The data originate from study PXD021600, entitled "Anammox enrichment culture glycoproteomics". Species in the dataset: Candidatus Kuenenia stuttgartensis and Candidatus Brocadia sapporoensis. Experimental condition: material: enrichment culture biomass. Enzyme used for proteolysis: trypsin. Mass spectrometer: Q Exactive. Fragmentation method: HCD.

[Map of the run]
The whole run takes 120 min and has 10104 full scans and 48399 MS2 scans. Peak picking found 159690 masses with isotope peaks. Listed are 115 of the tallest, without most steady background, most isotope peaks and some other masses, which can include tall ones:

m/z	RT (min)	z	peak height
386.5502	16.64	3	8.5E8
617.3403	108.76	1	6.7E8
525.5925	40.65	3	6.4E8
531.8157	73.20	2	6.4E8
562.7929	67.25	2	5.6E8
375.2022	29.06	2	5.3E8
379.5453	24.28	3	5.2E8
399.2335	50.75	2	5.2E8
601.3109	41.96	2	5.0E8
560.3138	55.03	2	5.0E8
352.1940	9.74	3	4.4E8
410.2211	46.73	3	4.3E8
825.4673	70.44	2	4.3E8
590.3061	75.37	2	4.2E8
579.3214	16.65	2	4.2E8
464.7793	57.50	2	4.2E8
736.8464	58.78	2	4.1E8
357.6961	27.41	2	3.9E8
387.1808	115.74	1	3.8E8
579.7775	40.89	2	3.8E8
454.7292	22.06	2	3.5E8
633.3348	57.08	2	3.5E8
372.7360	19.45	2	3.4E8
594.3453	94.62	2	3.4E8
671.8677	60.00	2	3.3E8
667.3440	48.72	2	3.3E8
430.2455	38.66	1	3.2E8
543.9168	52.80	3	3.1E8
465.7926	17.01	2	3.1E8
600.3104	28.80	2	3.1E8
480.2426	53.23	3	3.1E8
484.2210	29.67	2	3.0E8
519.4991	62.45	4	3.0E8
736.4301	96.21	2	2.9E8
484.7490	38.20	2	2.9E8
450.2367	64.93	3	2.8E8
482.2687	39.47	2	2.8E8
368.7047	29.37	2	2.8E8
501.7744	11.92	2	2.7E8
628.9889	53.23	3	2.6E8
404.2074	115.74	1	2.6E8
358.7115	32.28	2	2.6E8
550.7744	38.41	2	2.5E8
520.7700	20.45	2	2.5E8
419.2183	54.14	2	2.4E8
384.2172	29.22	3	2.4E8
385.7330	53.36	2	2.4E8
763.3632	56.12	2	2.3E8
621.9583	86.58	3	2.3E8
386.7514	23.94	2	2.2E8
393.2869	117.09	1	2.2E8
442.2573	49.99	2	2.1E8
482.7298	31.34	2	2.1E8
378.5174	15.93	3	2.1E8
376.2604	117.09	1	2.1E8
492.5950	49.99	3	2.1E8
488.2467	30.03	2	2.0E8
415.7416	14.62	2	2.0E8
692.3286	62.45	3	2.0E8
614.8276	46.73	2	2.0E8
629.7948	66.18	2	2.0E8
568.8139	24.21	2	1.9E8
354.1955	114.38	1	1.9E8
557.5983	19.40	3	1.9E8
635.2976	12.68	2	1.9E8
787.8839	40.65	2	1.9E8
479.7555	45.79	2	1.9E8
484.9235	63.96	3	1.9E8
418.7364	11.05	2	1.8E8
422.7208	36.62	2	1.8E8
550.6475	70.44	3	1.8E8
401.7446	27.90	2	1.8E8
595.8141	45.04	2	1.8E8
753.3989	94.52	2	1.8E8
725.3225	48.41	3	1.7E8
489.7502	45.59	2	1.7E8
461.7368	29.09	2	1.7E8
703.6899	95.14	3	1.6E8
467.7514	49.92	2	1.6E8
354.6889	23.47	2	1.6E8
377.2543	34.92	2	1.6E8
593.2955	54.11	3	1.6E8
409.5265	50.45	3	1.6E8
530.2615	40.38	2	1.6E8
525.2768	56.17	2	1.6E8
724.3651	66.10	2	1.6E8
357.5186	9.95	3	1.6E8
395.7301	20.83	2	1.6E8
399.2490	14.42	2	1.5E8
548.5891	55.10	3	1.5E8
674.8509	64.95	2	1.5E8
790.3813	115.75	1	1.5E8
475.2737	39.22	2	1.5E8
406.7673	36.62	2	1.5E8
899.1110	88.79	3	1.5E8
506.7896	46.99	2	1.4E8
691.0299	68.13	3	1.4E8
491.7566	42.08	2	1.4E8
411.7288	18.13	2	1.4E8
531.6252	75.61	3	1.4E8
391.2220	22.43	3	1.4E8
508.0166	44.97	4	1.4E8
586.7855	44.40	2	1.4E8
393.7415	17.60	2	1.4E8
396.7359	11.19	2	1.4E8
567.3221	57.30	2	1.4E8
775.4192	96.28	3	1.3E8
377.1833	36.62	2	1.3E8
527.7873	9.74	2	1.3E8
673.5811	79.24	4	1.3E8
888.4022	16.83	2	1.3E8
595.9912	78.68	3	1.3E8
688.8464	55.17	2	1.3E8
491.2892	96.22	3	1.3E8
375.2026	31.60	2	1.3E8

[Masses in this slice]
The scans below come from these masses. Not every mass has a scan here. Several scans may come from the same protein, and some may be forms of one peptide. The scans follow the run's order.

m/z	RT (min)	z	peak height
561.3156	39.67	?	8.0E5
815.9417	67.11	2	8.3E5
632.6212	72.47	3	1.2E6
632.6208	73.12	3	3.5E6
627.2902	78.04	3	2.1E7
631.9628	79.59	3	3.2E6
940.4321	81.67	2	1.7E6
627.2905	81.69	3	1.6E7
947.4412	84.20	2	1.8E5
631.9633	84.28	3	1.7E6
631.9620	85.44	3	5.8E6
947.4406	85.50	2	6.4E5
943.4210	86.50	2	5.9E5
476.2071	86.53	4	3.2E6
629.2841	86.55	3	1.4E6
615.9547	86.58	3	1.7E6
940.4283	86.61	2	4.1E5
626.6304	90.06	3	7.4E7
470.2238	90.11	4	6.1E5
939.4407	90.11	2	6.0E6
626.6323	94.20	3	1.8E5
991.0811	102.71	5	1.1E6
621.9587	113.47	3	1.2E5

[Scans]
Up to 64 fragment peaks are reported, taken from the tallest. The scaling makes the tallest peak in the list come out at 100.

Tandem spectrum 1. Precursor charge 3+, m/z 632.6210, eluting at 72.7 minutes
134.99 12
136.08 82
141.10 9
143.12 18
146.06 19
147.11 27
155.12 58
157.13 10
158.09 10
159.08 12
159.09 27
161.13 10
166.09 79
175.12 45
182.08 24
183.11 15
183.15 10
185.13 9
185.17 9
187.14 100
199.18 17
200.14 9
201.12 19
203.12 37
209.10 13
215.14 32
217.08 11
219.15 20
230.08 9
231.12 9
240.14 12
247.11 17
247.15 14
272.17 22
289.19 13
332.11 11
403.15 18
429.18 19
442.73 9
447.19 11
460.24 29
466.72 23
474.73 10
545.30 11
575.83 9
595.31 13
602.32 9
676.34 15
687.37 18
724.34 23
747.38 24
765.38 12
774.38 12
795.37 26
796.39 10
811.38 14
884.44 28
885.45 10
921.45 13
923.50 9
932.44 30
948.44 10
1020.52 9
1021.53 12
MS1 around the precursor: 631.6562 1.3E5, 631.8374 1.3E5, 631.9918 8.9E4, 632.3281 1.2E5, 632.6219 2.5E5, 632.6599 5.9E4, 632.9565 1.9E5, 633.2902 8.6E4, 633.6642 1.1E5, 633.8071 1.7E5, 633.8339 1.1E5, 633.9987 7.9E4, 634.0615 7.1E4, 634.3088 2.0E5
Annotation:
| m/z | ion |
|---|---|
| 175.12 | y1 |
| 595.31 | y5 |
| 724.34 | y6 |
| 795.37 | y7 |
| 932.44 | y8 |
| 466.72 | y8++ |
| 247.11 | b2 |
| 158.09 | y1-NH3 |
| 183.11 | b2-CH4SO |
| 159.09 | Imm-W |
Match: VM(ox)W(ox)DTDAIHAEAFAMR - moderate or VM(ox)WDTDAIH(ox)AEAFAMR - very low or VM(ox)WDTDAIHAEAFAM(ox)R - very low

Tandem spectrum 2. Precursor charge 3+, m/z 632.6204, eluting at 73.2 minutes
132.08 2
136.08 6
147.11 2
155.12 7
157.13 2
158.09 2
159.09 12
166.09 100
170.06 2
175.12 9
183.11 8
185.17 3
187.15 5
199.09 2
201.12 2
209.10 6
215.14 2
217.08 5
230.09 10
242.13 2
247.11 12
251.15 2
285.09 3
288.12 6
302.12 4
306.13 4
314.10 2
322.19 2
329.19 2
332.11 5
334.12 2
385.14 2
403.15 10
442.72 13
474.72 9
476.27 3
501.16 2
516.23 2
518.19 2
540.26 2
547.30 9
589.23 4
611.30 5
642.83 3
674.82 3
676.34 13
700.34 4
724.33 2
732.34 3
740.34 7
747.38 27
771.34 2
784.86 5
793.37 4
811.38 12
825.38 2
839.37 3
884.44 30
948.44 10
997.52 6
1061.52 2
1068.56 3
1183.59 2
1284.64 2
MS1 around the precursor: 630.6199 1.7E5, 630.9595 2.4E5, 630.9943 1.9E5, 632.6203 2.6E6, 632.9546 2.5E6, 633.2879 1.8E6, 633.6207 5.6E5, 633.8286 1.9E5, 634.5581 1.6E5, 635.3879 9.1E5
Annotation:
| m/z | ion |
|---|---|
| 175.12 | y1 |
| 540.26 | y4 |
| 611.30 | y5 |
| 740.34 | y6 |
| 811.38 | y7 |
| 948.44 | y8 |
| 474.72 | y8++ |
| 1061.52 | y9 |
| 674.82 | y12++ |
| 732.34 | y13++ |
| 825.38 | y14++ |
| 247.11 | b2 |
| 158.09 | y1-NH3 |
| 329.19 | y3-CH4SO |
| 547.30 | y5-CH4SO |
| 676.34 | y6-CH4SO |
| 747.38 | y7-CH4SO |
| 793.37 | y7-H2O |
| 884.44 | y8-CH4SO |
| 442.72 | y8-CH4SO++ |
| 997.52 | y9-CH4SO |
| 1068.56 | y10-CH4SO |
| 1183.59 | y11-CH4SO |
| 1284.64 | y12-CH4SO |
| 642.83 | y12-CH4SO++ |
| 700.34 | y13-CH4SO++ |
| 183.11 | b2-CH4SO |
| 771.34 | b7-CH4SO |
| 288.12 | int TDA |
| 314.10 | int DTD-H2O |
| 322.19 | int AIH |
| 332.11 | int DTD |
| 403.15 | int DTDA |
| 518.19 | int WDTD |
| 159.09 | Imm-W |
Match: VM(ox)WDTDAIHAEAFAM(ox)R - very high

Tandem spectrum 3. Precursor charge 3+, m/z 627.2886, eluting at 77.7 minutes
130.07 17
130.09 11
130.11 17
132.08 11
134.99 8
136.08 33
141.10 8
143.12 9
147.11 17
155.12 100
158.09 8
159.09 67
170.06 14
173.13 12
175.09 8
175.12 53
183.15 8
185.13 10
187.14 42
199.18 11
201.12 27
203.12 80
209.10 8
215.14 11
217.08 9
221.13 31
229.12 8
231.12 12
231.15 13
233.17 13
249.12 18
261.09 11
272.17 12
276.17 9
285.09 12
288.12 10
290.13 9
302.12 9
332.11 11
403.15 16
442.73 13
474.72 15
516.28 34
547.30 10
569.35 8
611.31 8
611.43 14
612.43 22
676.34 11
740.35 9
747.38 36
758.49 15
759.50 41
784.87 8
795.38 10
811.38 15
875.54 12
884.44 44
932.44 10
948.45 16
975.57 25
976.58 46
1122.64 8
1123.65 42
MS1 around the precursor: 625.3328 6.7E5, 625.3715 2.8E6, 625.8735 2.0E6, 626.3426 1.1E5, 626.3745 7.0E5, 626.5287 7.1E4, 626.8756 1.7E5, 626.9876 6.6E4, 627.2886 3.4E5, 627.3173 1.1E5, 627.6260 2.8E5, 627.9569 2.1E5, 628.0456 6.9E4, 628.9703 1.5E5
Against scan 2, the neutral mass is about 16.00 Da lighter. The peaks in common include scan 2's y1, y5, y6, y7, y8 and y8++. Moved by the same mass: scan 2's b2 to 231.12.
Annotation:
| m/z | ion |
|---|---|
| 175.12 | y1 |
| 611.31 | y5 |
| 740.35 | y6 |
| 811.38 | y7 |
| 948.45 | y8 |
| 474.72 | y8++ |
| 231.12 | b2 |
| 932.44 | b8 |
| 158.09 | y1-NH3 |
| 547.30 | y5-CH4SO |
| 676.34 | y6-CH4SO |
| 747.38 | y7-CH4SO |
| 884.44 | y8-CH4SO |
| 442.73 | y8-CH4SO++ |
| 203.12 | a2 |
| 288.12 | int TDA |
| 332.11 | int DTD |
| 403.15 | int DTDA |
| 159.09 | Imm-W |
Match: VMWDTDAIHAEAFAM(ox)R - high

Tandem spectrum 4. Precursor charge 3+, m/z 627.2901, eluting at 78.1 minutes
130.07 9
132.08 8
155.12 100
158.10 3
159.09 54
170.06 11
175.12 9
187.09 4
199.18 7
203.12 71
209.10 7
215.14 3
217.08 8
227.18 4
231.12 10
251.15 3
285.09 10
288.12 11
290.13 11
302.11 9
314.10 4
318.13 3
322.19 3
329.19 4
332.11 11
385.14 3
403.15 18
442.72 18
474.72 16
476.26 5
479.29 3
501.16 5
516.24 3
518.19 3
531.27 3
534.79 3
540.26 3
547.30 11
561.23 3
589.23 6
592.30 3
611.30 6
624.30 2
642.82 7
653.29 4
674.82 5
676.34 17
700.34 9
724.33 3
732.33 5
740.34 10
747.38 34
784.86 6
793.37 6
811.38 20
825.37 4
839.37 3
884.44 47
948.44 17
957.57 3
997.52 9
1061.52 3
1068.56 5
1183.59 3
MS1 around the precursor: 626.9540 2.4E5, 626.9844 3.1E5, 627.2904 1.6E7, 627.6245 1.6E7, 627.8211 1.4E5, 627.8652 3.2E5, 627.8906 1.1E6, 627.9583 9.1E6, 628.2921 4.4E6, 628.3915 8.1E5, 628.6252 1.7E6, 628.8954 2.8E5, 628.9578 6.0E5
The same precursor as scan 3 and at about the same time. Shared peaks include that scan's b2, y1, y5, y6, y7, y8 and y8++.
Annotation:
| m/z | ion |
|---|---|
| 175.12 | y1 |
| 540.26 | y4 |
| 611.30 | y5 |
| 740.34 | y6 |
| 811.38 | y7 |
| 948.44 | y8 |
| 474.72 | y8++ |
| 1061.52 | y9 |
| 531.27 | y9++ |
| 624.30 | y11++ |
| 674.82 | y12++ |
| 732.33 | y13++ |
| 825.37 | y14++ |
| 231.12 | b2 |
| 329.19 | y3-CH4SO |
| 476.26 | y4-CH4SO |
| 547.30 | y5-CH4SO |
| 676.34 | y6-CH4SO |
| 747.38 | y7-CH4SO |
| 793.37 | y7-H2O |
| 884.44 | y8-CH4SO |
| 442.72 | y8-CH4SO++ |
| 997.52 | y9-CH4SO |
| 1068.56 | y10-CH4SO |
| 1183.59 | y11-CH4SO |
| 592.30 | y11-CH4SO++ |
| 642.82 | y12-CH4SO++ |
| 700.34 | y13-CH4SO++ |
| 203.12 | a2 |
| 288.12 | int TDA |
| 314.10 | int DTD-H2O |
| 322.19 | int AIH |
| 332.11 | int DTD |
| 403.15 | int DTDA |
| 518.19 | int WDTD |
| 159.09 | Imm-W |
Match: VMWDTDAIHAEAFAM(ox)R - very high

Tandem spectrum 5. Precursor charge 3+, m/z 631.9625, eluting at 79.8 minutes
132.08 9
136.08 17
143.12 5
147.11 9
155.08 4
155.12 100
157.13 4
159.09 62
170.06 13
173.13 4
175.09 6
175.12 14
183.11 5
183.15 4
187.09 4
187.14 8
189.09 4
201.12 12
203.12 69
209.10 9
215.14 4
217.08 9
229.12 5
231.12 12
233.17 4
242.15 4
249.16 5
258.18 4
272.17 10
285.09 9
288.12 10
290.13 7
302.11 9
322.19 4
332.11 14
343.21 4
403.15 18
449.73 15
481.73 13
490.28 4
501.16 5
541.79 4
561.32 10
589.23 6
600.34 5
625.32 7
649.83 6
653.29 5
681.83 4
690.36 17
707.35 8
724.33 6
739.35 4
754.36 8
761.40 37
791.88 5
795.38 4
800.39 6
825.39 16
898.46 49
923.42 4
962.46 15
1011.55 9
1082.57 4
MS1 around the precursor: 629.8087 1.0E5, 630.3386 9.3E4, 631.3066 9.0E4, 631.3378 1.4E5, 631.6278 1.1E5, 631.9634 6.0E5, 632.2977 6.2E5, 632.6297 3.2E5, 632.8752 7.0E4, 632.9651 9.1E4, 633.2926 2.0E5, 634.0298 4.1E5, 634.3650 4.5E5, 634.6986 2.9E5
Annotation:
| m/z | ion |
|---|---|
| 175.12 | y1 |
| 754.36 | y6 |
| 825.39 | y7 |
| 962.46 | y8 |
| 481.73 | y8++ |
| 681.83 | y12++ |
| 739.35 | y13++ |
| 231.12 | b2 |
| 690.36 | y6-CH4SO |
| 761.40 | y7-CH4SO |
| 898.46 | y8-CH4SO |
| 449.73 | y8-CH4SO++ |
| 1082.57 | y10-CH4SO |
| 649.83 | y12-CH4SO++ |
| 707.35 | y13-CH4SO++ |
| 203.12 | a2 |
| 288.12 | int TDA |
| 322.19 | int AIH |
| 332.11 | int DTD |
| 403.15 | int DTDA |
| 159.09 | Imm-W |
Match: VMWDTDAIHAE(me)AFAM(ox)R - very low or VMWDTDAIHAEAFAM(ox)R(me) - very low

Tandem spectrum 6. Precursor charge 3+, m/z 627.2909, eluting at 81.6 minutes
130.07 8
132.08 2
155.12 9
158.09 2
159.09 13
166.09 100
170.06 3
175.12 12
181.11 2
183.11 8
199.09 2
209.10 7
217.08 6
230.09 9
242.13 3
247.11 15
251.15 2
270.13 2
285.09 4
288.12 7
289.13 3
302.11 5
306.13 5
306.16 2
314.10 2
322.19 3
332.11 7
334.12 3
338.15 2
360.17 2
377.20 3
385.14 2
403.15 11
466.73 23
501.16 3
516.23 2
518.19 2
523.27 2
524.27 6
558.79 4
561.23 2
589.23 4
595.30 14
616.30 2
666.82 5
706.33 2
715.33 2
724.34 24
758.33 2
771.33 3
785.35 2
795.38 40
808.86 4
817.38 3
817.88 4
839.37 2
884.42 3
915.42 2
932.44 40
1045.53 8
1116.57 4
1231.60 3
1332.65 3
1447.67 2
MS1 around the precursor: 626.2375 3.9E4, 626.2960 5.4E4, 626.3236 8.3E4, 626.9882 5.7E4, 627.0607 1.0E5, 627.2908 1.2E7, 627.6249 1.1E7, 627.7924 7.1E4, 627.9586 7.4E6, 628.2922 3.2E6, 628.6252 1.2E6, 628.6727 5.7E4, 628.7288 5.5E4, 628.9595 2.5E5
Compared with scan 2, the neutral mass is about 15.99 Da lighter. Recurring here: scan 2's b2 and y1. Moved by the same mass: that scan's y4 to 524.27, y5 to 595.30, y6 to 724.34, y7 to 795.38, y8 to 932.44.
Annotation:
| m/z | ion |
|---|---|
| 175.12 | y1 |
| 306.16 | y2 |
| 377.20 | y3 |
| 524.27 | y4 |
| 595.30 | y5 |
| 724.34 | y6 |
| 795.38 | y7 |
| 932.44 | y8 |
| 466.73 | y8++ |
| 1045.53 | y9 |
| 523.27 | y9++ |
| 1116.57 | y10 |
| 558.79 | y10++ |
| 1231.60 | y11 |
| 616.30 | y11++ |
| 1332.65 | y12 |
| 666.82 | y12++ |
| 1447.67 | y13 |
| 817.38 | y14++ |
| 247.11 | b2 |
| 158.09 | y1-NH3 |
| 289.13 | y2-NH3 |
| 360.17 | y3-NH3 |
| 706.33 | y6-H2O |
| 915.42 | y8-NH3 |
| 715.33 | y13-H2O++ |
| 808.86 | y14-NH3++ |
| 183.11 | b2-CH4SO |
| 771.33 | b7-CH4SO |
| 884.42 | b8-CH4SO |
| 181.11 | int HA-CO |
| 209.10 | int HA |
| 217.08 | int DT |
| 251.15 | int IH |
| 288.12 | int TDA |
| 302.11 | int WD |
| 306.13 | int M(ox)W-CO |
| 314.10 | int DTD-H2O |
| 322.19 | int AIH |
| 332.11 | int DTD |
| 334.12 | int M(ox)W |
| 338.15 | int HAE |
| 403.15 | int DTDA |
| 518.19 | int WDTD |
| 159.09 | Imm-W |
| 817.88 | y14++ M+1 |
Match: VM(ox)WDTDAIHAEAFAMR - very high

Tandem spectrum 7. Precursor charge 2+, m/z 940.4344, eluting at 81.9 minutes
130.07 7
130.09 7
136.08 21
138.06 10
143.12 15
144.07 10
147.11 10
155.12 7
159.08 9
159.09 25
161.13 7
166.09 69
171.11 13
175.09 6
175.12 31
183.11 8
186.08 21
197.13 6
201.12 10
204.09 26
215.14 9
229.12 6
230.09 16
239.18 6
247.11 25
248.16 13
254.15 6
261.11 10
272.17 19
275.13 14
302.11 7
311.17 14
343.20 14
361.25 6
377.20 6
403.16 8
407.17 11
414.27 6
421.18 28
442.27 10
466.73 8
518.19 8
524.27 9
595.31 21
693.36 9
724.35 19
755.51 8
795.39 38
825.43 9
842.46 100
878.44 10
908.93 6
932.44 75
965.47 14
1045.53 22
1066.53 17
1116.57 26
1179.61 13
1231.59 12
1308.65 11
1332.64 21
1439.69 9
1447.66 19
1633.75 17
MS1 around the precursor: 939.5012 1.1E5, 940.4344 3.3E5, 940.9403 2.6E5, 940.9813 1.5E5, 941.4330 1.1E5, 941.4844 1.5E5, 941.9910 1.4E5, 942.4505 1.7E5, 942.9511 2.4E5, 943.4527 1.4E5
The same neutral mass as scan 6, at another charge and at about the same time. The peaks in common include that scan's y7, y8, y8++, y9, y10, y11, y12 and y13.
Annotation:
| m/z | ion |
|---|---|
| 175.12 | y1 |
| 377.20 | y3 |
| 524.27 | y4 |
| 595.31 | y5 |
| 724.35 | y6 |
| 795.39 | y7 |
| 932.44 | y8 |
| 466.73 | y8++ |
| 1045.53 | y9 |
| 1116.57 | y10 |
| 1231.59 | y11 |
| 1332.64 | y12 |
| 1447.66 | y13 |
| 1633.75 | y14 |
| 247.11 | b2 |
| 183.11 | b2-CH4SO |
| 518.19 | int WDTD |
| 159.09 | Imm-W |
Match: VM(ox)WDTDAIHAEAFAMR - very high

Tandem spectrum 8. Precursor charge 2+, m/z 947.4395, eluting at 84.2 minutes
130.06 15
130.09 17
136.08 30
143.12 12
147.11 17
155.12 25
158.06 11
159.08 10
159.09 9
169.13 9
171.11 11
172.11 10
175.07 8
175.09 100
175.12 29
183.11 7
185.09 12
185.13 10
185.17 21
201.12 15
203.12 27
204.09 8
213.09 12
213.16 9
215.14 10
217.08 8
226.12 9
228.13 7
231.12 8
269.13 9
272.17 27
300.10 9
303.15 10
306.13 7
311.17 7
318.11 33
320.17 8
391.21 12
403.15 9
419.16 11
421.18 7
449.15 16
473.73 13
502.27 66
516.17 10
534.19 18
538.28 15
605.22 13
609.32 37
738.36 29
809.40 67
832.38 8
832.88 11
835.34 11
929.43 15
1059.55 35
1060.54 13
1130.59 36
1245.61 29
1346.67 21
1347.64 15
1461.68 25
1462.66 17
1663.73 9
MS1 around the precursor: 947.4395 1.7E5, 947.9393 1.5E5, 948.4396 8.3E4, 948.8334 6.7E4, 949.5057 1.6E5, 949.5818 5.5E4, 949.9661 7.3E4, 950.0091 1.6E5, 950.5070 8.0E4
Against scan 2, the neutral mass is about 1.97 Da lighter. Moved by the same mass, divided by the ion's charge: that scan's y4 to 538.28, y5 to 609.32, y6 to 738.36, y7 to 809.40, y8++ to 473.73.
Annotation:
| m/z | ion |
|---|---|
| 320.17 | y2 |
| 391.21 | y3 |
| 538.28 | y4 |
| 609.32 | y5 |
| 738.36 | y6 |
| 809.40 | y7 |
| 473.73 | y8++ |
| 1059.55 | y9 |
| 1130.59 | y10 |
| 1245.61 | y11 |
| 1346.67 | y12 |
| 1461.68 | y13 |
| 1663.73 | y14 |
| 832.38 | y14++ |
| 231.12 | b2 |
| 835.34 | b7 |
| 172.11 | y1-NH3 |
| 303.15 | y2-NH3 |
| 929.43 | y8-NH3 |
| 203.12 | a2 |
| 403.15 | int DTDA |
| 419.16 | int W(ox)DT |
| 449.15 | int MW(ox)D |
| 534.19 | int W(ox)DTD |
| 159.09 | Imm-W |
| 832.88 | y14++ M+1 |
Match: VMW(ox)DTDAIHAEAFAMR(me) - high

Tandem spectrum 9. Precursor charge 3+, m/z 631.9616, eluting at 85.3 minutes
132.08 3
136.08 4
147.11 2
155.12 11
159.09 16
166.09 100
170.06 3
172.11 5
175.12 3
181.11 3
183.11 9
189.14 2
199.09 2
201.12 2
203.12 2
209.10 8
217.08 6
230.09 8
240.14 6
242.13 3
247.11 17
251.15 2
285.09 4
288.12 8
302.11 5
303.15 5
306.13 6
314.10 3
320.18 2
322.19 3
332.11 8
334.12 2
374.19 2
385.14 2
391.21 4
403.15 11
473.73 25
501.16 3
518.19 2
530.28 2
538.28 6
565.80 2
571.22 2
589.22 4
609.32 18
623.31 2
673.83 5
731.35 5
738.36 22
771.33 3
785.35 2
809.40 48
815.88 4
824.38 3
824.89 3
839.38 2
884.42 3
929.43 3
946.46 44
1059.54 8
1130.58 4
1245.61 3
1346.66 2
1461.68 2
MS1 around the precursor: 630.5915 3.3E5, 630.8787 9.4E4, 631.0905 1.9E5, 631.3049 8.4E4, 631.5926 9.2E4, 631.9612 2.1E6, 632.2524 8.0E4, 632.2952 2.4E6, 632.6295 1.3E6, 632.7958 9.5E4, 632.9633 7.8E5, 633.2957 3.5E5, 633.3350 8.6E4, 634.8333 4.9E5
The same neutral mass as scan 8, at another charge. A modification may sit on another residue here, which would move the fragments between the two sites. Shared peaks include that scan's y6, y7, y8++, y9, y10, y11, y12 and y13.
Annotation:
| m/z | ion |
|---|---|
| 189.14 | y1 |
| 320.18 | y2 |
| 391.21 | y3 |
| 538.28 | y4 |
| 609.32 | y5 |
| 738.36 | y6 |
| 809.40 | y7 |
| 946.46 | y8 |
| 473.73 | y8++ |
| 1059.54 | y9 |
| 530.28 | y9++ |
| 1130.58 | y10 |
| 565.80 | y10++ |
| 1245.61 | y11 |
| 623.31 | y11++ |
| 1346.66 | y12 |
| 673.83 | y12++ |
| 1461.68 | y13 |
| 731.35 | y13++ |
| 824.38 | y14++ |
| 247.11 | b2 |
| 172.11 | y1-NH3 |
| 303.15 | y2-NH3 |
| 374.19 | y3-NH3 |
| 929.43 | y8-NH3 |
| 815.88 | y14-NH3++ |
| 183.11 | b2-CH4SO |
| 771.33 | b7-CH4SO |
| 884.42 | b8-CH4SO |
| 181.11 | int HA-CO |
| 209.10 | int HA |
| 217.08 | int DT |
| 251.15 | int IH |
| 288.12 | int TDA |
| 302.11 | int WD |
| 306.13 | int M(ox)W-CO |
| 314.10 | int DTD-H2O |
| 322.19 | int AIH |
| 332.11 | int DTD |
| 334.12 | int M(ox)W |
| 403.15 | int DTDA |
| 518.19 | int WDTD |
| 159.09 | Imm-W |
| 824.89 | y14++ M+1 |
Match: VM(ox)WDTDAIHAEAFAMR(me) - high

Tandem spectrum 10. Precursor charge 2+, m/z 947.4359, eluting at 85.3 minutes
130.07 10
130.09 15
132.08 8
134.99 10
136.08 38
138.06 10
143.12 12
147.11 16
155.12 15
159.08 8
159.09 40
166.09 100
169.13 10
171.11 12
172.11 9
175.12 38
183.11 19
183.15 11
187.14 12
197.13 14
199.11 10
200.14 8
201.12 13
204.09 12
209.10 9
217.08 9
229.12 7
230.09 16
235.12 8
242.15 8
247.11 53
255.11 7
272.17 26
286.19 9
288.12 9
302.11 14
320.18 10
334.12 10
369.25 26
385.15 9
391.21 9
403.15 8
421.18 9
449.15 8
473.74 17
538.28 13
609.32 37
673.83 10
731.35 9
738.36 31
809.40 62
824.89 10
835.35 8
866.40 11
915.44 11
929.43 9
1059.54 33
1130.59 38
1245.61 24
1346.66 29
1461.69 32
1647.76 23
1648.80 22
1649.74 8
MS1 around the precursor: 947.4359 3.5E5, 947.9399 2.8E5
Same neutral mass as scan 9, in a different charge state and at about the same time. The peaks in common include scan 9's y8++, y9, y10, y11, y12, y12++, y13 and y13++.
Annotation:
| m/z | ion |
|---|---|
| 320.18 | y2 |
| 391.21 | y3 |
| 538.28 | y4 |
| 609.32 | y5 |
| 738.36 | y6 |
| 809.40 | y7 |
| 473.74 | y8++ |
| 1059.54 | y9 |
| 1130.59 | y10 |
| 1245.61 | y11 |
| 1346.66 | y12 |
| 673.83 | y12++ |
| 1461.69 | y13 |
| 731.35 | y13++ |
| 1647.76 | y14 |
| 247.11 | b2 |
| 172.11 | y1-NH3 |
| 929.43 | y8-NH3 |
| 183.11 | b2-CH4SO |
| 915.44 | p-CH4SO++ |
| 209.10 | int HA |
| 217.08 | int DT |
| 288.12 | int TDA |
| 302.11 | int WD |
| 334.12 | int M(ox)W |
| 449.15 | int M(ox)WD |
| 159.09 | Imm-W |
Match: VM(ox)WDTDAIHAEAFAMR(me) - moderate

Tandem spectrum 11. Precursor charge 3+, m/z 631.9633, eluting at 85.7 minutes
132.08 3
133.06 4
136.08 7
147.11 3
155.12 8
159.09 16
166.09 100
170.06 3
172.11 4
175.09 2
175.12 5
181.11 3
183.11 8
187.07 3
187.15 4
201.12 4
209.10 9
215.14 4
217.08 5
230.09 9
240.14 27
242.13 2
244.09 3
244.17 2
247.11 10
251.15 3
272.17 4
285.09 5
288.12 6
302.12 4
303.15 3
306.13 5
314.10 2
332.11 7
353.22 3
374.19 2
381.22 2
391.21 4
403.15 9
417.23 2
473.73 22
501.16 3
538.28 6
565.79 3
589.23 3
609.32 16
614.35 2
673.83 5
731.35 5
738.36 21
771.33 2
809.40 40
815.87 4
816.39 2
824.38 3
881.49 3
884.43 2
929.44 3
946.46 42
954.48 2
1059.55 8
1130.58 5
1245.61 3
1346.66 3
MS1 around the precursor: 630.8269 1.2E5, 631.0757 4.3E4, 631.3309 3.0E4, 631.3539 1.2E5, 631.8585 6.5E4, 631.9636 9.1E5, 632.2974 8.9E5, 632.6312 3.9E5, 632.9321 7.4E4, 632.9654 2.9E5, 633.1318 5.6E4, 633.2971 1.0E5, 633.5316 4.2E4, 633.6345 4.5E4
Same neutral mass as scan 8, in a different charge state. A modification may sit on another residue here, which would move the fragments between the two sites. The peaks in common include scan 8's y5, y6, y7, y8++, y9, y10, y11 and y12.
Annotation:
| m/z | ion |
|---|---|
| 391.21 | y3 |
| 538.28 | y4 |
| 609.32 | y5 |
| 738.36 | y6 |
| 809.40 | y7 |
| 946.46 | y8 |
| 473.73 | y8++ |
| 1059.55 | y9 |
| 1130.58 | y10 |
| 565.79 | y10++ |
| 1245.61 | y11 |
| 1346.66 | y12 |
| 673.83 | y12++ |
| 731.35 | y13++ |
| 824.38 | y14++ |
| 247.11 | b2 |
| 172.11 | y1-NH3 |
| 303.15 | y2-NH3 |
| 374.19 | y3-NH3 |
| 929.44 | y8-NH3 |
| 815.87 | y14-NH3++ |
| 183.11 | b2-CH4SO |
| 771.33 | b7-CH4SO |
| 181.11 | int HA-CO |
| 187.07 | int DA |
| 209.10 | int HA |
| 217.08 | int DT |
| 251.15 | int IH |
| 288.12 | int TDA |
| 302.12 | int WD |
| 314.10 | int DTD-H2O |
| 332.11 | int DTD |
| 403.15 | int DTDA |
| 159.09 | Imm-W |
Match: VM(ox)WDTDAIHAEAFAMR(me) - moderate

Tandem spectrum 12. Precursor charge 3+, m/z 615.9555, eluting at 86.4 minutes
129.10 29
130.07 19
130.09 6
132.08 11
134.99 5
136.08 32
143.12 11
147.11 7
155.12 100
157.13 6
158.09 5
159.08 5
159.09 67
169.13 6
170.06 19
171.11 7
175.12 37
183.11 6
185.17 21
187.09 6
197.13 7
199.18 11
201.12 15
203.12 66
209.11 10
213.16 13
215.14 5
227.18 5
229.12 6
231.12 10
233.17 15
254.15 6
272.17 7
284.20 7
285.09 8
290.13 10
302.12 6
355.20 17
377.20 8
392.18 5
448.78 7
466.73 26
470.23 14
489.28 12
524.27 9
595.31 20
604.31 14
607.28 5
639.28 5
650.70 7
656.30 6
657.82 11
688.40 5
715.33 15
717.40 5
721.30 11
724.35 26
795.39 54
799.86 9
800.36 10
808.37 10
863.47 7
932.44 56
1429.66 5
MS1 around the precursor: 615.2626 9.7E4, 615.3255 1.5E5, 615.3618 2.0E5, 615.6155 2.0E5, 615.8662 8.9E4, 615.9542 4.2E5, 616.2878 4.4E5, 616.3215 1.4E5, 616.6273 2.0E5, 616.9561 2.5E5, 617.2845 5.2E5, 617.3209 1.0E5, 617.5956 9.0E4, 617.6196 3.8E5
Relative to scan 4, this peptide measures about 34.00 Da lighter. Recurring here: scan 4's b2 and y1. Shifted by that mass, divided by the ion's charge: scan 4's y12++ to 657.82, y13++ to 715.33, y14++ to 808.37.
Annotation:
| m/z | ion |
|---|---|
| 175.12 | y1 |
| 377.20 | y3 |
| 524.27 | y4 |
| 595.31 | y5 |
| 724.35 | y6 |
| 795.39 | y7 |
| 932.44 | y8 |
| 466.73 | y8++ |
| 657.82 | y12++ |
| 1429.66 | y13 |
| 715.33 | y13++ |
| 808.37 | y14++ |
| 231.12 | b2 |
| 158.09 | y1-NH3 |
| 799.86 | y14-NH3++ |
| 203.12 | a2 |
| 209.11 | int HA |
| 302.12 | int WD |
| 159.09 | Imm-W |
| 800.36 | y14-NH3++ M+1 |
Match: VMWDTD(-h2o)AIHAEAFAMR - moderate or VMWDT(-h2o)DAIHAEAFAMR - very low

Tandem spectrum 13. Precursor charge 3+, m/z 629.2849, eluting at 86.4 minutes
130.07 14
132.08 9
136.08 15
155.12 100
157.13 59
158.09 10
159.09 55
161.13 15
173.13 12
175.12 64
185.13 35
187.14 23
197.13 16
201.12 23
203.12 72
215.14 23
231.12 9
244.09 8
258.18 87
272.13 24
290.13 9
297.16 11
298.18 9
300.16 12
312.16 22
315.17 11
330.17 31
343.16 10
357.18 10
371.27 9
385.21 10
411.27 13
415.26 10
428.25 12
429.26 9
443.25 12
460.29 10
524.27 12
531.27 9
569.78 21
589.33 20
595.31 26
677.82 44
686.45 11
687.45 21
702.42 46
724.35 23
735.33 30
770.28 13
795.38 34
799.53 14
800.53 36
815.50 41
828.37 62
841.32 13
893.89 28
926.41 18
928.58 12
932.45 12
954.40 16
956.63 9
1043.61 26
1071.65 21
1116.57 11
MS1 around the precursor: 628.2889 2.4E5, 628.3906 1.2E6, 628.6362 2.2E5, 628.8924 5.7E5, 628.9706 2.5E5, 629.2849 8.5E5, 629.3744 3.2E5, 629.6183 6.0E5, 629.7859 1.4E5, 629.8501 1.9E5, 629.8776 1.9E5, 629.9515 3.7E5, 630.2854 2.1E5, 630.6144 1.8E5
Compared with scan 7, the neutral mass is about 5.98 Da heavier. Recurring here: scan 7's y1, y4, y5, y6, y7, y8 and y10.
Annotation:
| m/z | ion |
|---|---|
| 175.12 | y1 |
| 524.27 | y4 |
| 595.31 | y5 |
| 724.35 | y6 |
| 795.38 | y7 |
| 932.45 | y8 |
| 1116.57 | y10 |
| 677.82 | y12++ |
| 735.33 | y13++ |
| 828.37 | y14++ |
| 893.89 | y15++ |
| 231.12 | b2 |
| 770.28 | b6 |
| 841.32 | b7 |
| 954.40 | b8 |
| 158.09 | y1-NH3 |
| 203.12 | a2 |
| 926.41 | a8 |
| 272.13 | int AEA |
| 159.09 | Imm-W |
Match: VMWDTDAIHAEAFAMR + a sodium ion in place of a proton (+21.982 Da) (site open) - high

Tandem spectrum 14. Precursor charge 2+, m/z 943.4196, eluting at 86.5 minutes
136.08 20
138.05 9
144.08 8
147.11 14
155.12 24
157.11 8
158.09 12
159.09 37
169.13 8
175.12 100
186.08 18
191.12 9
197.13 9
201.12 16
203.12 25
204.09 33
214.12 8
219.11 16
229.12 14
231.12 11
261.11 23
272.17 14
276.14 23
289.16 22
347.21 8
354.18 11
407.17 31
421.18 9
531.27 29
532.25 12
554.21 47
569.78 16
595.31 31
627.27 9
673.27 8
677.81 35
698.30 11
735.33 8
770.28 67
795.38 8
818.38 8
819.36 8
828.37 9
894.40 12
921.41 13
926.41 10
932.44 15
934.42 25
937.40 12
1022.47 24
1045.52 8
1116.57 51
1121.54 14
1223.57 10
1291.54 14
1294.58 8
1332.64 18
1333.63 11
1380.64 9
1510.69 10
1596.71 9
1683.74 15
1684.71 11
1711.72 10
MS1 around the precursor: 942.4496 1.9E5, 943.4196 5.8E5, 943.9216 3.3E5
The same neutral mass as scan 13, at another charge and at about the same time. A modification may sit on another residue here, which would move the fragments between the two sites. Shared peaks include scan 13's b6, y1, y5, y7, y8, y10, y13++ and y14++.
Annotation:
| m/z | ion |
|---|---|
| 175.12 | y1 |
| 595.31 | y5 |
| 795.38 | y7 |
| 932.44 | y8 |
| 1045.52 | y9 |
| 1116.57 | y10 |
| 1332.64 | y12 |
| 735.33 | y13++ |
| 828.37 | y14++ |
| 231.12 | b2 |
| 554.21 | b4 |
| 770.28 | b6 |
| 1291.54 | b11 |
| 1711.72 | b15 |
| 157.11 | y1-H2O |
| 158.09 | y1-NH3 |
| 819.36 | y14-H2O++ |
| 203.12 | a2 |
| 1683.74 | a15 |
| 934.42 | p-H2O++ |
| 191.12 | int AF-CO |
| 219.11 | int AF |
| 159.09 | Imm-W |
Match: VMWDTDAIHAEAFAMR with a sodium ion in place of a proton (+21.982 Da); the site is not settled - high

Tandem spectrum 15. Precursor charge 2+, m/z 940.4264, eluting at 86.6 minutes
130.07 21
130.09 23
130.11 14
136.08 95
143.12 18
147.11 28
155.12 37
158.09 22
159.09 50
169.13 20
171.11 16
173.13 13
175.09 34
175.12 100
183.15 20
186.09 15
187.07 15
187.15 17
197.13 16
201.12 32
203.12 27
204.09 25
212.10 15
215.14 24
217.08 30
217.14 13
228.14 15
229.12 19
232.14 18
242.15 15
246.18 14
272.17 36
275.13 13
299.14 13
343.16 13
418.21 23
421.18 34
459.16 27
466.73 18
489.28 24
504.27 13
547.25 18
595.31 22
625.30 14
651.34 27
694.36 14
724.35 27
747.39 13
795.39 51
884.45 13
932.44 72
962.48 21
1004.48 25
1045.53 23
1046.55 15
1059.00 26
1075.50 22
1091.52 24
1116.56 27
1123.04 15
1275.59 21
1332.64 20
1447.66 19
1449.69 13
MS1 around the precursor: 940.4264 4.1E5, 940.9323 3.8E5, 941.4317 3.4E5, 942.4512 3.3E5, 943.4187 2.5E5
Same neutral mass as scan 6, in a different charge state, but 5 min later. Shared peaks include scan 6's y6, y7, y8, y8++, y9, y10, y12 and y13.
Annotation:
| m/z | ion |
|---|---|
| 175.12 | y1 |
| 595.31 | y5 |
| 724.35 | y6 |
| 795.39 | y7 |
| 932.44 | y8 |
| 466.73 | y8++ |
| 1045.53 | y9 |
| 1116.56 | y10 |
| 1332.64 | y12 |
| 1447.66 | y13 |
| 158.09 | y1-NH3 |
| 159.09 | Imm-W |
Match: VM(ox)WDTDAIHAEAFAMR - high

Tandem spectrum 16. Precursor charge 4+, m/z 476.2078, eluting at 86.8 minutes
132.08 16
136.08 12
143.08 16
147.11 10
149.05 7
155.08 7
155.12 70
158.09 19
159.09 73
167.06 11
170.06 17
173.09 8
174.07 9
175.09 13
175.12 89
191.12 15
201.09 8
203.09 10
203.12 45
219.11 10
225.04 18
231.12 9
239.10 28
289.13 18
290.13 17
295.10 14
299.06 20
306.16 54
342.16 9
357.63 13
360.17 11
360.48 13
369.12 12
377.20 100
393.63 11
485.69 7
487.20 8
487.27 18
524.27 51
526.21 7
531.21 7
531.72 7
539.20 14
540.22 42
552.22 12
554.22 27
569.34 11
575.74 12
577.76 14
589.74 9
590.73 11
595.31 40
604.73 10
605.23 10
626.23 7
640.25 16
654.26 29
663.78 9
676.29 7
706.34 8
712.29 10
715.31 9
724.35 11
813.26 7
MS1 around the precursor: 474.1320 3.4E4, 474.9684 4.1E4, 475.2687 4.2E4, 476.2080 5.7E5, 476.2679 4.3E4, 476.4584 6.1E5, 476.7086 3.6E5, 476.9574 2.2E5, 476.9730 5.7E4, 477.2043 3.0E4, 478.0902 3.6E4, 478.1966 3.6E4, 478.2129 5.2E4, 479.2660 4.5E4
Annotation: no assignments
Match: no peptide assigned

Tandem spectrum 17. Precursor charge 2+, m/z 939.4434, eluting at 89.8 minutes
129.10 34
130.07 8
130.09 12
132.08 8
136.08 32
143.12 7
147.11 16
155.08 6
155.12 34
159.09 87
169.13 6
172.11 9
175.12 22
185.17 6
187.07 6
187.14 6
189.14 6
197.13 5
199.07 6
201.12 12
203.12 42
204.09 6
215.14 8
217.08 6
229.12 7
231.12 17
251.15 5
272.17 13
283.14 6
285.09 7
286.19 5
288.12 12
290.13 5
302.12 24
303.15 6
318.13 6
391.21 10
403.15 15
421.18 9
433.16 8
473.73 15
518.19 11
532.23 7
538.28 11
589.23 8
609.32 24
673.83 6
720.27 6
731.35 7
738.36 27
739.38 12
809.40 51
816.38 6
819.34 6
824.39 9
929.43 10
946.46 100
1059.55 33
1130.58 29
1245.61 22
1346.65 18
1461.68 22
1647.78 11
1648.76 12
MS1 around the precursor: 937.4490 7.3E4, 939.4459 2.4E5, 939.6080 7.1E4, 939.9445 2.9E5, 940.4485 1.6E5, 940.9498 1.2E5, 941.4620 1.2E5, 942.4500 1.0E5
Relative to scan 9, the neutral mass is about 15.99 Da lighter. The peaks in common include scan 9's y9, y10, y11, y12, y12++, y13, y13++ and y14++. Shifted by that mass: scan 9's b2 to 231.12.
Annotation:
| m/z | ion |
|---|---|
| 189.14 | y1 |
| 391.21 | y3 |
| 538.28 | y4 |
| 609.32 | y5 |
| 738.36 | y6 |
| 809.40 | y7 |
| 946.46 | y8 |
| 473.73 | y8++ |
| 1059.55 | y9 |
| 1130.58 | y10 |
| 1245.61 | y11 |
| 1346.65 | y12 |
| 673.83 | y12++ |
| 1461.68 | y13 |
| 731.35 | y13++ |
| 1647.78 | y14 |
| 824.39 | y14++ |
| 231.12 | b2 |
| 532.23 | b4 |
| 819.34 | b7 |
| 172.11 | y1-NH3 |
| 303.15 | y2-NH3 |
| 929.43 | y8-NH3 |
| 203.12 | a2 |
| 187.07 | int DA |
| 199.07 | int DT-H2O |
| 217.08 | int DT |
| 251.15 | int IH |
| 288.12 | int TDA |
| 290.13 | int MW-CO |
| 302.12 | int WD |
| 318.13 | int MW |
| 433.16 | int MWD |
| 159.09 | Imm-W |
Match: VMWDTDAIHAEAFAMR(me) - high

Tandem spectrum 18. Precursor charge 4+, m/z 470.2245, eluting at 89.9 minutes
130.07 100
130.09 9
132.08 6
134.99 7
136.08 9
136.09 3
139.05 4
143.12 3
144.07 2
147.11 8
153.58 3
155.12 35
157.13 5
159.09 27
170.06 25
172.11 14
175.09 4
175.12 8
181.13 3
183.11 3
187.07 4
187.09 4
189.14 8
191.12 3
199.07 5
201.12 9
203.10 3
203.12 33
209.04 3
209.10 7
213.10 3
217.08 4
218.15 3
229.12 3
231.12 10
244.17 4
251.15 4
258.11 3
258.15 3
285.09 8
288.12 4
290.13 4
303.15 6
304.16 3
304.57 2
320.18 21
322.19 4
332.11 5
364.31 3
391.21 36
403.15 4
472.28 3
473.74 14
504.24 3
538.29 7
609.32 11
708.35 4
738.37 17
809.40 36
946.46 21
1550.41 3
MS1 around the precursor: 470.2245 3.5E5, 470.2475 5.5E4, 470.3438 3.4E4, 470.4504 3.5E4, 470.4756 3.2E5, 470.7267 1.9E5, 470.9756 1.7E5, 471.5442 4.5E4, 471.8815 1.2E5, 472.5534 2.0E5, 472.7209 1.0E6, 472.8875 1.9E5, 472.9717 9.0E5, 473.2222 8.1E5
Same neutral mass as scan 17, in a different charge state and at about the same time. Shared peaks include that scan's y1, y3, y4, y5, y6, y7, y8 and y8++.
Annotation:
| m/z | ion |
|---|---|
| 189.14 | y1 |
| 320.18 | y2 |
| 391.21 | y3 |
| 538.29 | y4 |
| 609.32 | y5 |
| 738.37 | y6 |
| 809.40 | y7 |
| 946.46 | y8 |
| 473.74 | y8++ |
| 231.12 | b2 |
| 172.11 | y1-NH3 |
| 303.15 | y2-NH3 |
| 203.12 | a2 |
| 187.07 | int DA |
| 199.07 | int DT-H2O |
| 209.10 | int HA |
| 217.08 | int DT |
| 251.15 | int IH |
| 288.12 | int TDA |
| 322.19 | int AIH |
| 332.11 | int DTD |
| 403.15 | int DTDA |
| 159.09 | Imm-W |
Match: VMWDTDAIHAEAFAMR(me) - high

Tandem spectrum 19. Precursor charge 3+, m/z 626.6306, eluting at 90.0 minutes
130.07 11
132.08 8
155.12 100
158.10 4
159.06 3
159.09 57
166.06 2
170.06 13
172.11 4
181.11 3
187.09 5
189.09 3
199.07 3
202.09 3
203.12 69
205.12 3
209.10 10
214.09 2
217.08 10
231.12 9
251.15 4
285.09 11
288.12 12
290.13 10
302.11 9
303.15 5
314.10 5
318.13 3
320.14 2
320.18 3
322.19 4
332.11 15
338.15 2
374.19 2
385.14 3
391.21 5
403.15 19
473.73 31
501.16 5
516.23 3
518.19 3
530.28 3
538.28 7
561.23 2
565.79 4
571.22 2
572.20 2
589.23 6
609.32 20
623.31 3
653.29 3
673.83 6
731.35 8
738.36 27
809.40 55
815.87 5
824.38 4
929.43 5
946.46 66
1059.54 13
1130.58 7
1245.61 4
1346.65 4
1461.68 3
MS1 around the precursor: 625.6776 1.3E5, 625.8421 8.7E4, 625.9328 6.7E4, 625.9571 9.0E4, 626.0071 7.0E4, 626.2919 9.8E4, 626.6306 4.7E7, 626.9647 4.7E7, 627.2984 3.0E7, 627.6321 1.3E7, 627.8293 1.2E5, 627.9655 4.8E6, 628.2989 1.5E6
Same neutral mass as scan 18, at another charge and at about the same time. Recurring here: scan 18's y2, y3, y4, y5, y6, y7, y8 and y8++.
Annotation:
| m/z | ion |
|---|---|
| 320.18 | y2 |
| 391.21 | y3 |
| 538.28 | y4 |
| 609.32 | y5 |
| 738.36 | y6 |
| 809.40 | y7 |
| 946.46 | y8 |
| 473.73 | y8++ |
| 1059.54 | y9 |
| 530.28 | y9++ |
| 1130.58 | y10 |
| 565.79 | y10++ |
| 1245.61 | y11 |
| 623.31 | y11++ |
| 1346.65 | y12 |
| 673.83 | y12++ |
| 1461.68 | y13 |
| 731.35 | y13++ |
| 824.38 | y14++ |
| 231.12 | b2 |
| 172.11 | y1-NH3 |
| 303.15 | y2-NH3 |
| 374.19 | y3-NH3 |
| 929.43 | y8-NH3 |
| 815.87 | y14-NH3++ |
| 203.12 | a2 |
| 181.11 | int HA-CO |
| 189.09 | int DT-CO |
| 199.07 | int DT-H2O |
| 209.10 | int HA |
| 217.08 | int DT |
| 251.15 | int IH |
| 288.12 | int TDA |
| 290.13 | int MW-CO |
| 302.11 | int WD |
| 314.10 | int DTD-H2O |
| 318.13 | int MW |
| 320.14 | int HAE-H2O |
| 322.19 | int AIH |
| 332.11 | int DTD |
| 338.15 | int HAE |
| 403.15 | int DTDA |
| 518.19 | int WDTD |
| 159.09 | Imm-W |
Match: VMWDTDAIHAEAFAMR(me) - high

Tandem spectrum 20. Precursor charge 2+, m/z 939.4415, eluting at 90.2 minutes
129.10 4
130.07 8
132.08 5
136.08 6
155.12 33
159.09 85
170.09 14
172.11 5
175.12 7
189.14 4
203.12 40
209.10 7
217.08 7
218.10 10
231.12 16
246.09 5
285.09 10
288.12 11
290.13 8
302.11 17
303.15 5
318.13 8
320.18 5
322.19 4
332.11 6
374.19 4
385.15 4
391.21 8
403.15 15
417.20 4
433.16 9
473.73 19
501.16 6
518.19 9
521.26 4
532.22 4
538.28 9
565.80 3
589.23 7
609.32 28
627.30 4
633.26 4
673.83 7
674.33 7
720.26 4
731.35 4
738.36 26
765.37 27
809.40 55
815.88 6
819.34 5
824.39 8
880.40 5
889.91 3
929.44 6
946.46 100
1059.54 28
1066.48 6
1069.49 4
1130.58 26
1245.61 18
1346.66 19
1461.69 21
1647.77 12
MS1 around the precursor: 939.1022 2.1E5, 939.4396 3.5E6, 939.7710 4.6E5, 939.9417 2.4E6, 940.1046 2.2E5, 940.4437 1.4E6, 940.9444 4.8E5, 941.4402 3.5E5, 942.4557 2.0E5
Same neutral mass as scan 18, in a different charge state and at about the same time. The peaks in common include scan 18's y2, y3, y4, y5, y6, y7, y8 and y8++.
Annotation:
| m/z | ion |
|---|---|
| 189.14 | y1 |
| 320.18 | y2 |
| 391.21 | y3 |
| 538.28 | y4 |
| 609.32 | y5 |
| 738.36 | y6 |
| 809.40 | y7 |
| 946.46 | y8 |
| 473.73 | y8++ |
| 1059.54 | y9 |
| 1130.58 | y10 |
| 565.80 | y10++ |
| 1245.61 | y11 |
| 1346.66 | y12 |
| 673.83 | y12++ |
| 1461.69 | y13 |
| 731.35 | y13++ |
| 1647.77 | y14 |
| 824.39 | y14++ |
| 889.91 | y15++ |
| 231.12 | b2 |
| 417.20 | b3 |
| 532.22 | b4 |
| 819.34 | b7 |
| 1069.49 | b9 |
| 172.11 | y1-NH3 |
| 303.15 | y2-NH3 |
| 374.19 | y3-NH3 |
| 521.26 | y4-NH3 |
| 929.44 | y8-NH3 |
| 815.88 | y14-NH3++ |
| 203.12 | a2 |
| 209.10 | int HA |
| 217.08 | int DT |
| 288.12 | int TDA |
| 302.11 | int WD |
| 318.13 | int MW |
| 322.19 | int AIH |
| 332.11 | int DTD |
| 433.16 | int MWD |
| 518.19 | int WDTD |
| 159.09 | Imm-W |
| 674.33 | y12++ M+1 |
Match: VMWDTDAIHAEAFAMR(me) - high

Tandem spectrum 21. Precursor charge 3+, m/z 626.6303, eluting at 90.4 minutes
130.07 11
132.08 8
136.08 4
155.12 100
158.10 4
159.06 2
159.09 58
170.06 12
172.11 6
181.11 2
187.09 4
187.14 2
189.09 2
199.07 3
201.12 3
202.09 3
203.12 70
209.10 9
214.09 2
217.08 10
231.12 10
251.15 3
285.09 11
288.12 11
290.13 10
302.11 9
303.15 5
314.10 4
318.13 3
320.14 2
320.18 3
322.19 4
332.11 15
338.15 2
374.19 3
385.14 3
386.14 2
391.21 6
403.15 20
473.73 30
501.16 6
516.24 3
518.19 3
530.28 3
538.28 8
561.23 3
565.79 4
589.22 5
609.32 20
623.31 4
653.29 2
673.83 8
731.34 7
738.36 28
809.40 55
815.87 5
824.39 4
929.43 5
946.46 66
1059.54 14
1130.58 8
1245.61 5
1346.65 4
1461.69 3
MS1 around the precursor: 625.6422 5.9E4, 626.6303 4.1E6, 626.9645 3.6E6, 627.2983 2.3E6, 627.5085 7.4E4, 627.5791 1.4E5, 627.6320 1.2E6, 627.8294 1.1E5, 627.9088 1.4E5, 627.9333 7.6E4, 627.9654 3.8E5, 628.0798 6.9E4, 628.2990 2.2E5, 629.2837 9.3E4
The same neutral mass as scan 18, in a different charge state and at about the same time. Recurring here: that scan's y2, y3, y4, y5, y6, y7, y8 and y8++.
Annotation:
| m/z | ion |
|---|---|
| 320.18 | y2 |
| 391.21 | y3 |
| 538.28 | y4 |
| 609.32 | y5 |
| 738.36 | y6 |
| 809.40 | y7 |
| 946.46 | y8 |
| 473.73 | y8++ |
| 1059.54 | y9 |
| 530.28 | y9++ |
| 1130.58 | y10 |
| 565.79 | y10++ |
| 1245.61 | y11 |
| 623.31 | y11++ |
| 1346.65 | y12 |
| 673.83 | y12++ |
| 1461.69 | y13 |
| 731.34 | y13++ |
| 824.39 | y14++ |
| 231.12 | b2 |
| 172.11 | y1-NH3 |
| 303.15 | y2-NH3 |
| 374.19 | y3-NH3 |
| 929.43 | y8-NH3 |
| 815.87 | y14-NH3++ |
| 203.12 | a2 |
| 181.11 | int HA-CO |
| 189.09 | int DT-CO |
| 199.07 | int DT-H2O |
| 209.10 | int HA |
| 217.08 | int DT |
| 251.15 | int IH |
| 288.12 | int TDA |
| 290.13 | int MW-CO |
| 302.11 | int WD |
| 314.10 | int DTD-H2O |
| 318.13 | int MW |
| 320.14 | int HAE-H2O |
| 322.19 | int AIH |
| 332.11 | int DTD |
| 338.15 | int HAE |
| 403.15 | int DTDA |
| 518.19 | int WDTD |
| 159.09 | Imm-W |
Match: VMWDTDAIHAEAFAMR(me) - high

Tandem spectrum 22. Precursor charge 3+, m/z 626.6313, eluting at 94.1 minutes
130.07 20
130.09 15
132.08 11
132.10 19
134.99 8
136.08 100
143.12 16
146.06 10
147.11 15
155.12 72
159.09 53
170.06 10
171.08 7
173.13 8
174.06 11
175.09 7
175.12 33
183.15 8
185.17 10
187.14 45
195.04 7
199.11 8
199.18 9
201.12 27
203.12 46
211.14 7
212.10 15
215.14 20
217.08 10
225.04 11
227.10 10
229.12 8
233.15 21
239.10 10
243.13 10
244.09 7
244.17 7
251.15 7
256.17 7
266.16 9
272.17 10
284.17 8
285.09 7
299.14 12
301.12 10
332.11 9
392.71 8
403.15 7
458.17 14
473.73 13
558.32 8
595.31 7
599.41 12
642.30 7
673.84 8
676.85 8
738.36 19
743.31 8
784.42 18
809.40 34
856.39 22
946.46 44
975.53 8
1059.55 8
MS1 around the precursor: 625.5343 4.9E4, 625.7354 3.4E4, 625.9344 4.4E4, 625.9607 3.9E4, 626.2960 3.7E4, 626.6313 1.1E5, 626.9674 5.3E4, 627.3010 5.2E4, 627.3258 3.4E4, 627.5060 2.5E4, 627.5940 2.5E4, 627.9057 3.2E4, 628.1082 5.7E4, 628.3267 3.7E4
Annotation:
| m/z | ion |
|---|---|
| 175.12 | y1 |
| 595.31 | y5 |
| 738.36 | y6 |
| 809.40 | y7 |
| 946.46 | y8 |
| 473.73 | y8++ |
| 1059.55 | y9 |
| 673.84 | y12++ |
| 642.30 | b11++ |
| 203.12 | a2 |
| 332.11 | int DTD |
| 403.15 | int DTDA |
| 159.09 | Imm-W |
Match: VMWDTDAIHAE(me)AFAMR - low

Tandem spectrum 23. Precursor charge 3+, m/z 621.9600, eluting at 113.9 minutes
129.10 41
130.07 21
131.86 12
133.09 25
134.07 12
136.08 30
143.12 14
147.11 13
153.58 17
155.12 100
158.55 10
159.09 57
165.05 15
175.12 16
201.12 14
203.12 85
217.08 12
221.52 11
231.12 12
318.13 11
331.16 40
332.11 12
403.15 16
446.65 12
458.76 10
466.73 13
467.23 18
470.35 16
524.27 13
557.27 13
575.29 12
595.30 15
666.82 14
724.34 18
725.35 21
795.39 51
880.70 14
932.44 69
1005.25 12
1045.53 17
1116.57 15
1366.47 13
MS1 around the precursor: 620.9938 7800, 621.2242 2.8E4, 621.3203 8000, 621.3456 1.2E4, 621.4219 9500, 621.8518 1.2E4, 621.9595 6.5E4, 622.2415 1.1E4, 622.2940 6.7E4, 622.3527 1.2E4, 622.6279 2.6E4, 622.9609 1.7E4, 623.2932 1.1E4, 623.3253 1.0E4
Compared with scan 20, this peptide measures about 14.01 Da lighter. Recurring here: that scan's b2. Shifted by that mass: that scan's y1 to 175.12, y4 to 524.27, y5 to 595.30, y6 to 724.34, y7 to 795.39.
Annotation:
| m/z | ion |
|---|---|
| 175.12 | y1 |
| 153.58 | y2++ |
| 524.27 | y4 |
| 595.30 | y5 |
| 724.34 | y6 |
| 795.39 | y7 |
| 932.44 | y8 |
| 466.73 | y8++ |
| 1045.53 | y9 |
| 1116.57 | y10 |
| 666.82 | y12++ |
| 231.12 | b2 |
| 203.12 | a2 |
| 217.08 | int DT |
| 318.13 | int MW |
| 332.11 | int DTD |
| 159.09 | Imm-W |
Match: VMWDTDAIHAEAFAMR - very high

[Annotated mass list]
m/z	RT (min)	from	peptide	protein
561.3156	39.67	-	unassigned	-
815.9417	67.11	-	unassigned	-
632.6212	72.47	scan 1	VM(ox)W(ox)DTDAIHAEAFAMR (site uncertain)	Putative outer membrane protein (OMP) (Q1PZX1)
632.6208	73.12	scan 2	VM(ox)WDTDAIHAEAFAM(ox)R	Putative outer membrane protein (OMP) (Q1PZX1)
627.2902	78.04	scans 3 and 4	VMWDTDAIHAEAFAM(ox)R	Putative outer membrane protein (OMP) (Q1PZX1)
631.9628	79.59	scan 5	VMWDTDAIHAE(me)AFAM(ox)R (only a guess)	Putative outer membrane protein (OMP) (Q1PZX1), if the peptide is right
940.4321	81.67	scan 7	VM(ox)WDTDAIHAEAFAMR	Putative outer membrane protein (OMP) (Q1PZX1)
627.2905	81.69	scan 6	VM(ox)WDTDAIHAEAFAMR	Putative outer membrane protein (OMP) (Q1PZX1)
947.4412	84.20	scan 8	VMW(ox)DTDAIHAEAFAMR(me)	Putative outer membrane protein (OMP) (Q1PZX1)
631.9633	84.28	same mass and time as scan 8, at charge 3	VMW(ox)DTDAIHAEAFAMR(me)	Putative outer membrane protein (OMP) (Q1PZX1)
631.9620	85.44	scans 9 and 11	VM(ox)WDTDAIHAEAFAMR(me)	Putative outer membrane protein (OMP) (Q1PZX1)
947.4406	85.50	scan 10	VM(ox)WDTDAIHAEAFAMR(me) (uncertain)	Putative outer membrane protein (OMP) (Q1PZX1), if the peptide is right
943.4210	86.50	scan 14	VMWDTDAIHAEAFAMR, carrying a sodium ion in place of a proton (+21.982 Da) at an undetermined site	Putative outer membrane protein (OMP) (Q1PZX1)
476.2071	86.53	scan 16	unassigned	-
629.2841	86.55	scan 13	VMWDTDAIHAEAFAMR, carrying a sodium ion in place of a proton (+21.982 Da) at an undetermined site	Putative outer membrane protein (OMP) (Q1PZX1)
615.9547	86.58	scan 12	VMWDTD(-h2o)AIHAEAFAMR (uncertain)	Putative outer membrane protein (OMP) (Q1PZX1), if the peptide is right
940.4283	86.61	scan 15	VM(ox)WDTDAIHAEAFAMR	Putative outer membrane protein (OMP) (Q1PZX1)
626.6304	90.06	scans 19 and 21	VMWDTDAIHAEAFAMR(me)	Putative outer membrane protein (OMP) (Q1PZX1)
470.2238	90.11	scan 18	VMWDTDAIHAEAFAMR(me)	Putative outer membrane protein (OMP) (Q1PZX1)
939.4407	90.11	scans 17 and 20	VMWDTDAIHAEAFAMR(me)	Putative outer membrane protein (OMP) (Q1PZX1)
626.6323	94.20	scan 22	VMWDTDAIHAE(me)AFAMR (only a guess)	Putative outer membrane protein (OMP) (Q1PZX1), if the peptide is right
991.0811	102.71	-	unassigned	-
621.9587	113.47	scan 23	VMWDTDAIHAEAFAMR	Putative outer membrane protein (OMP) (Q1PZX1)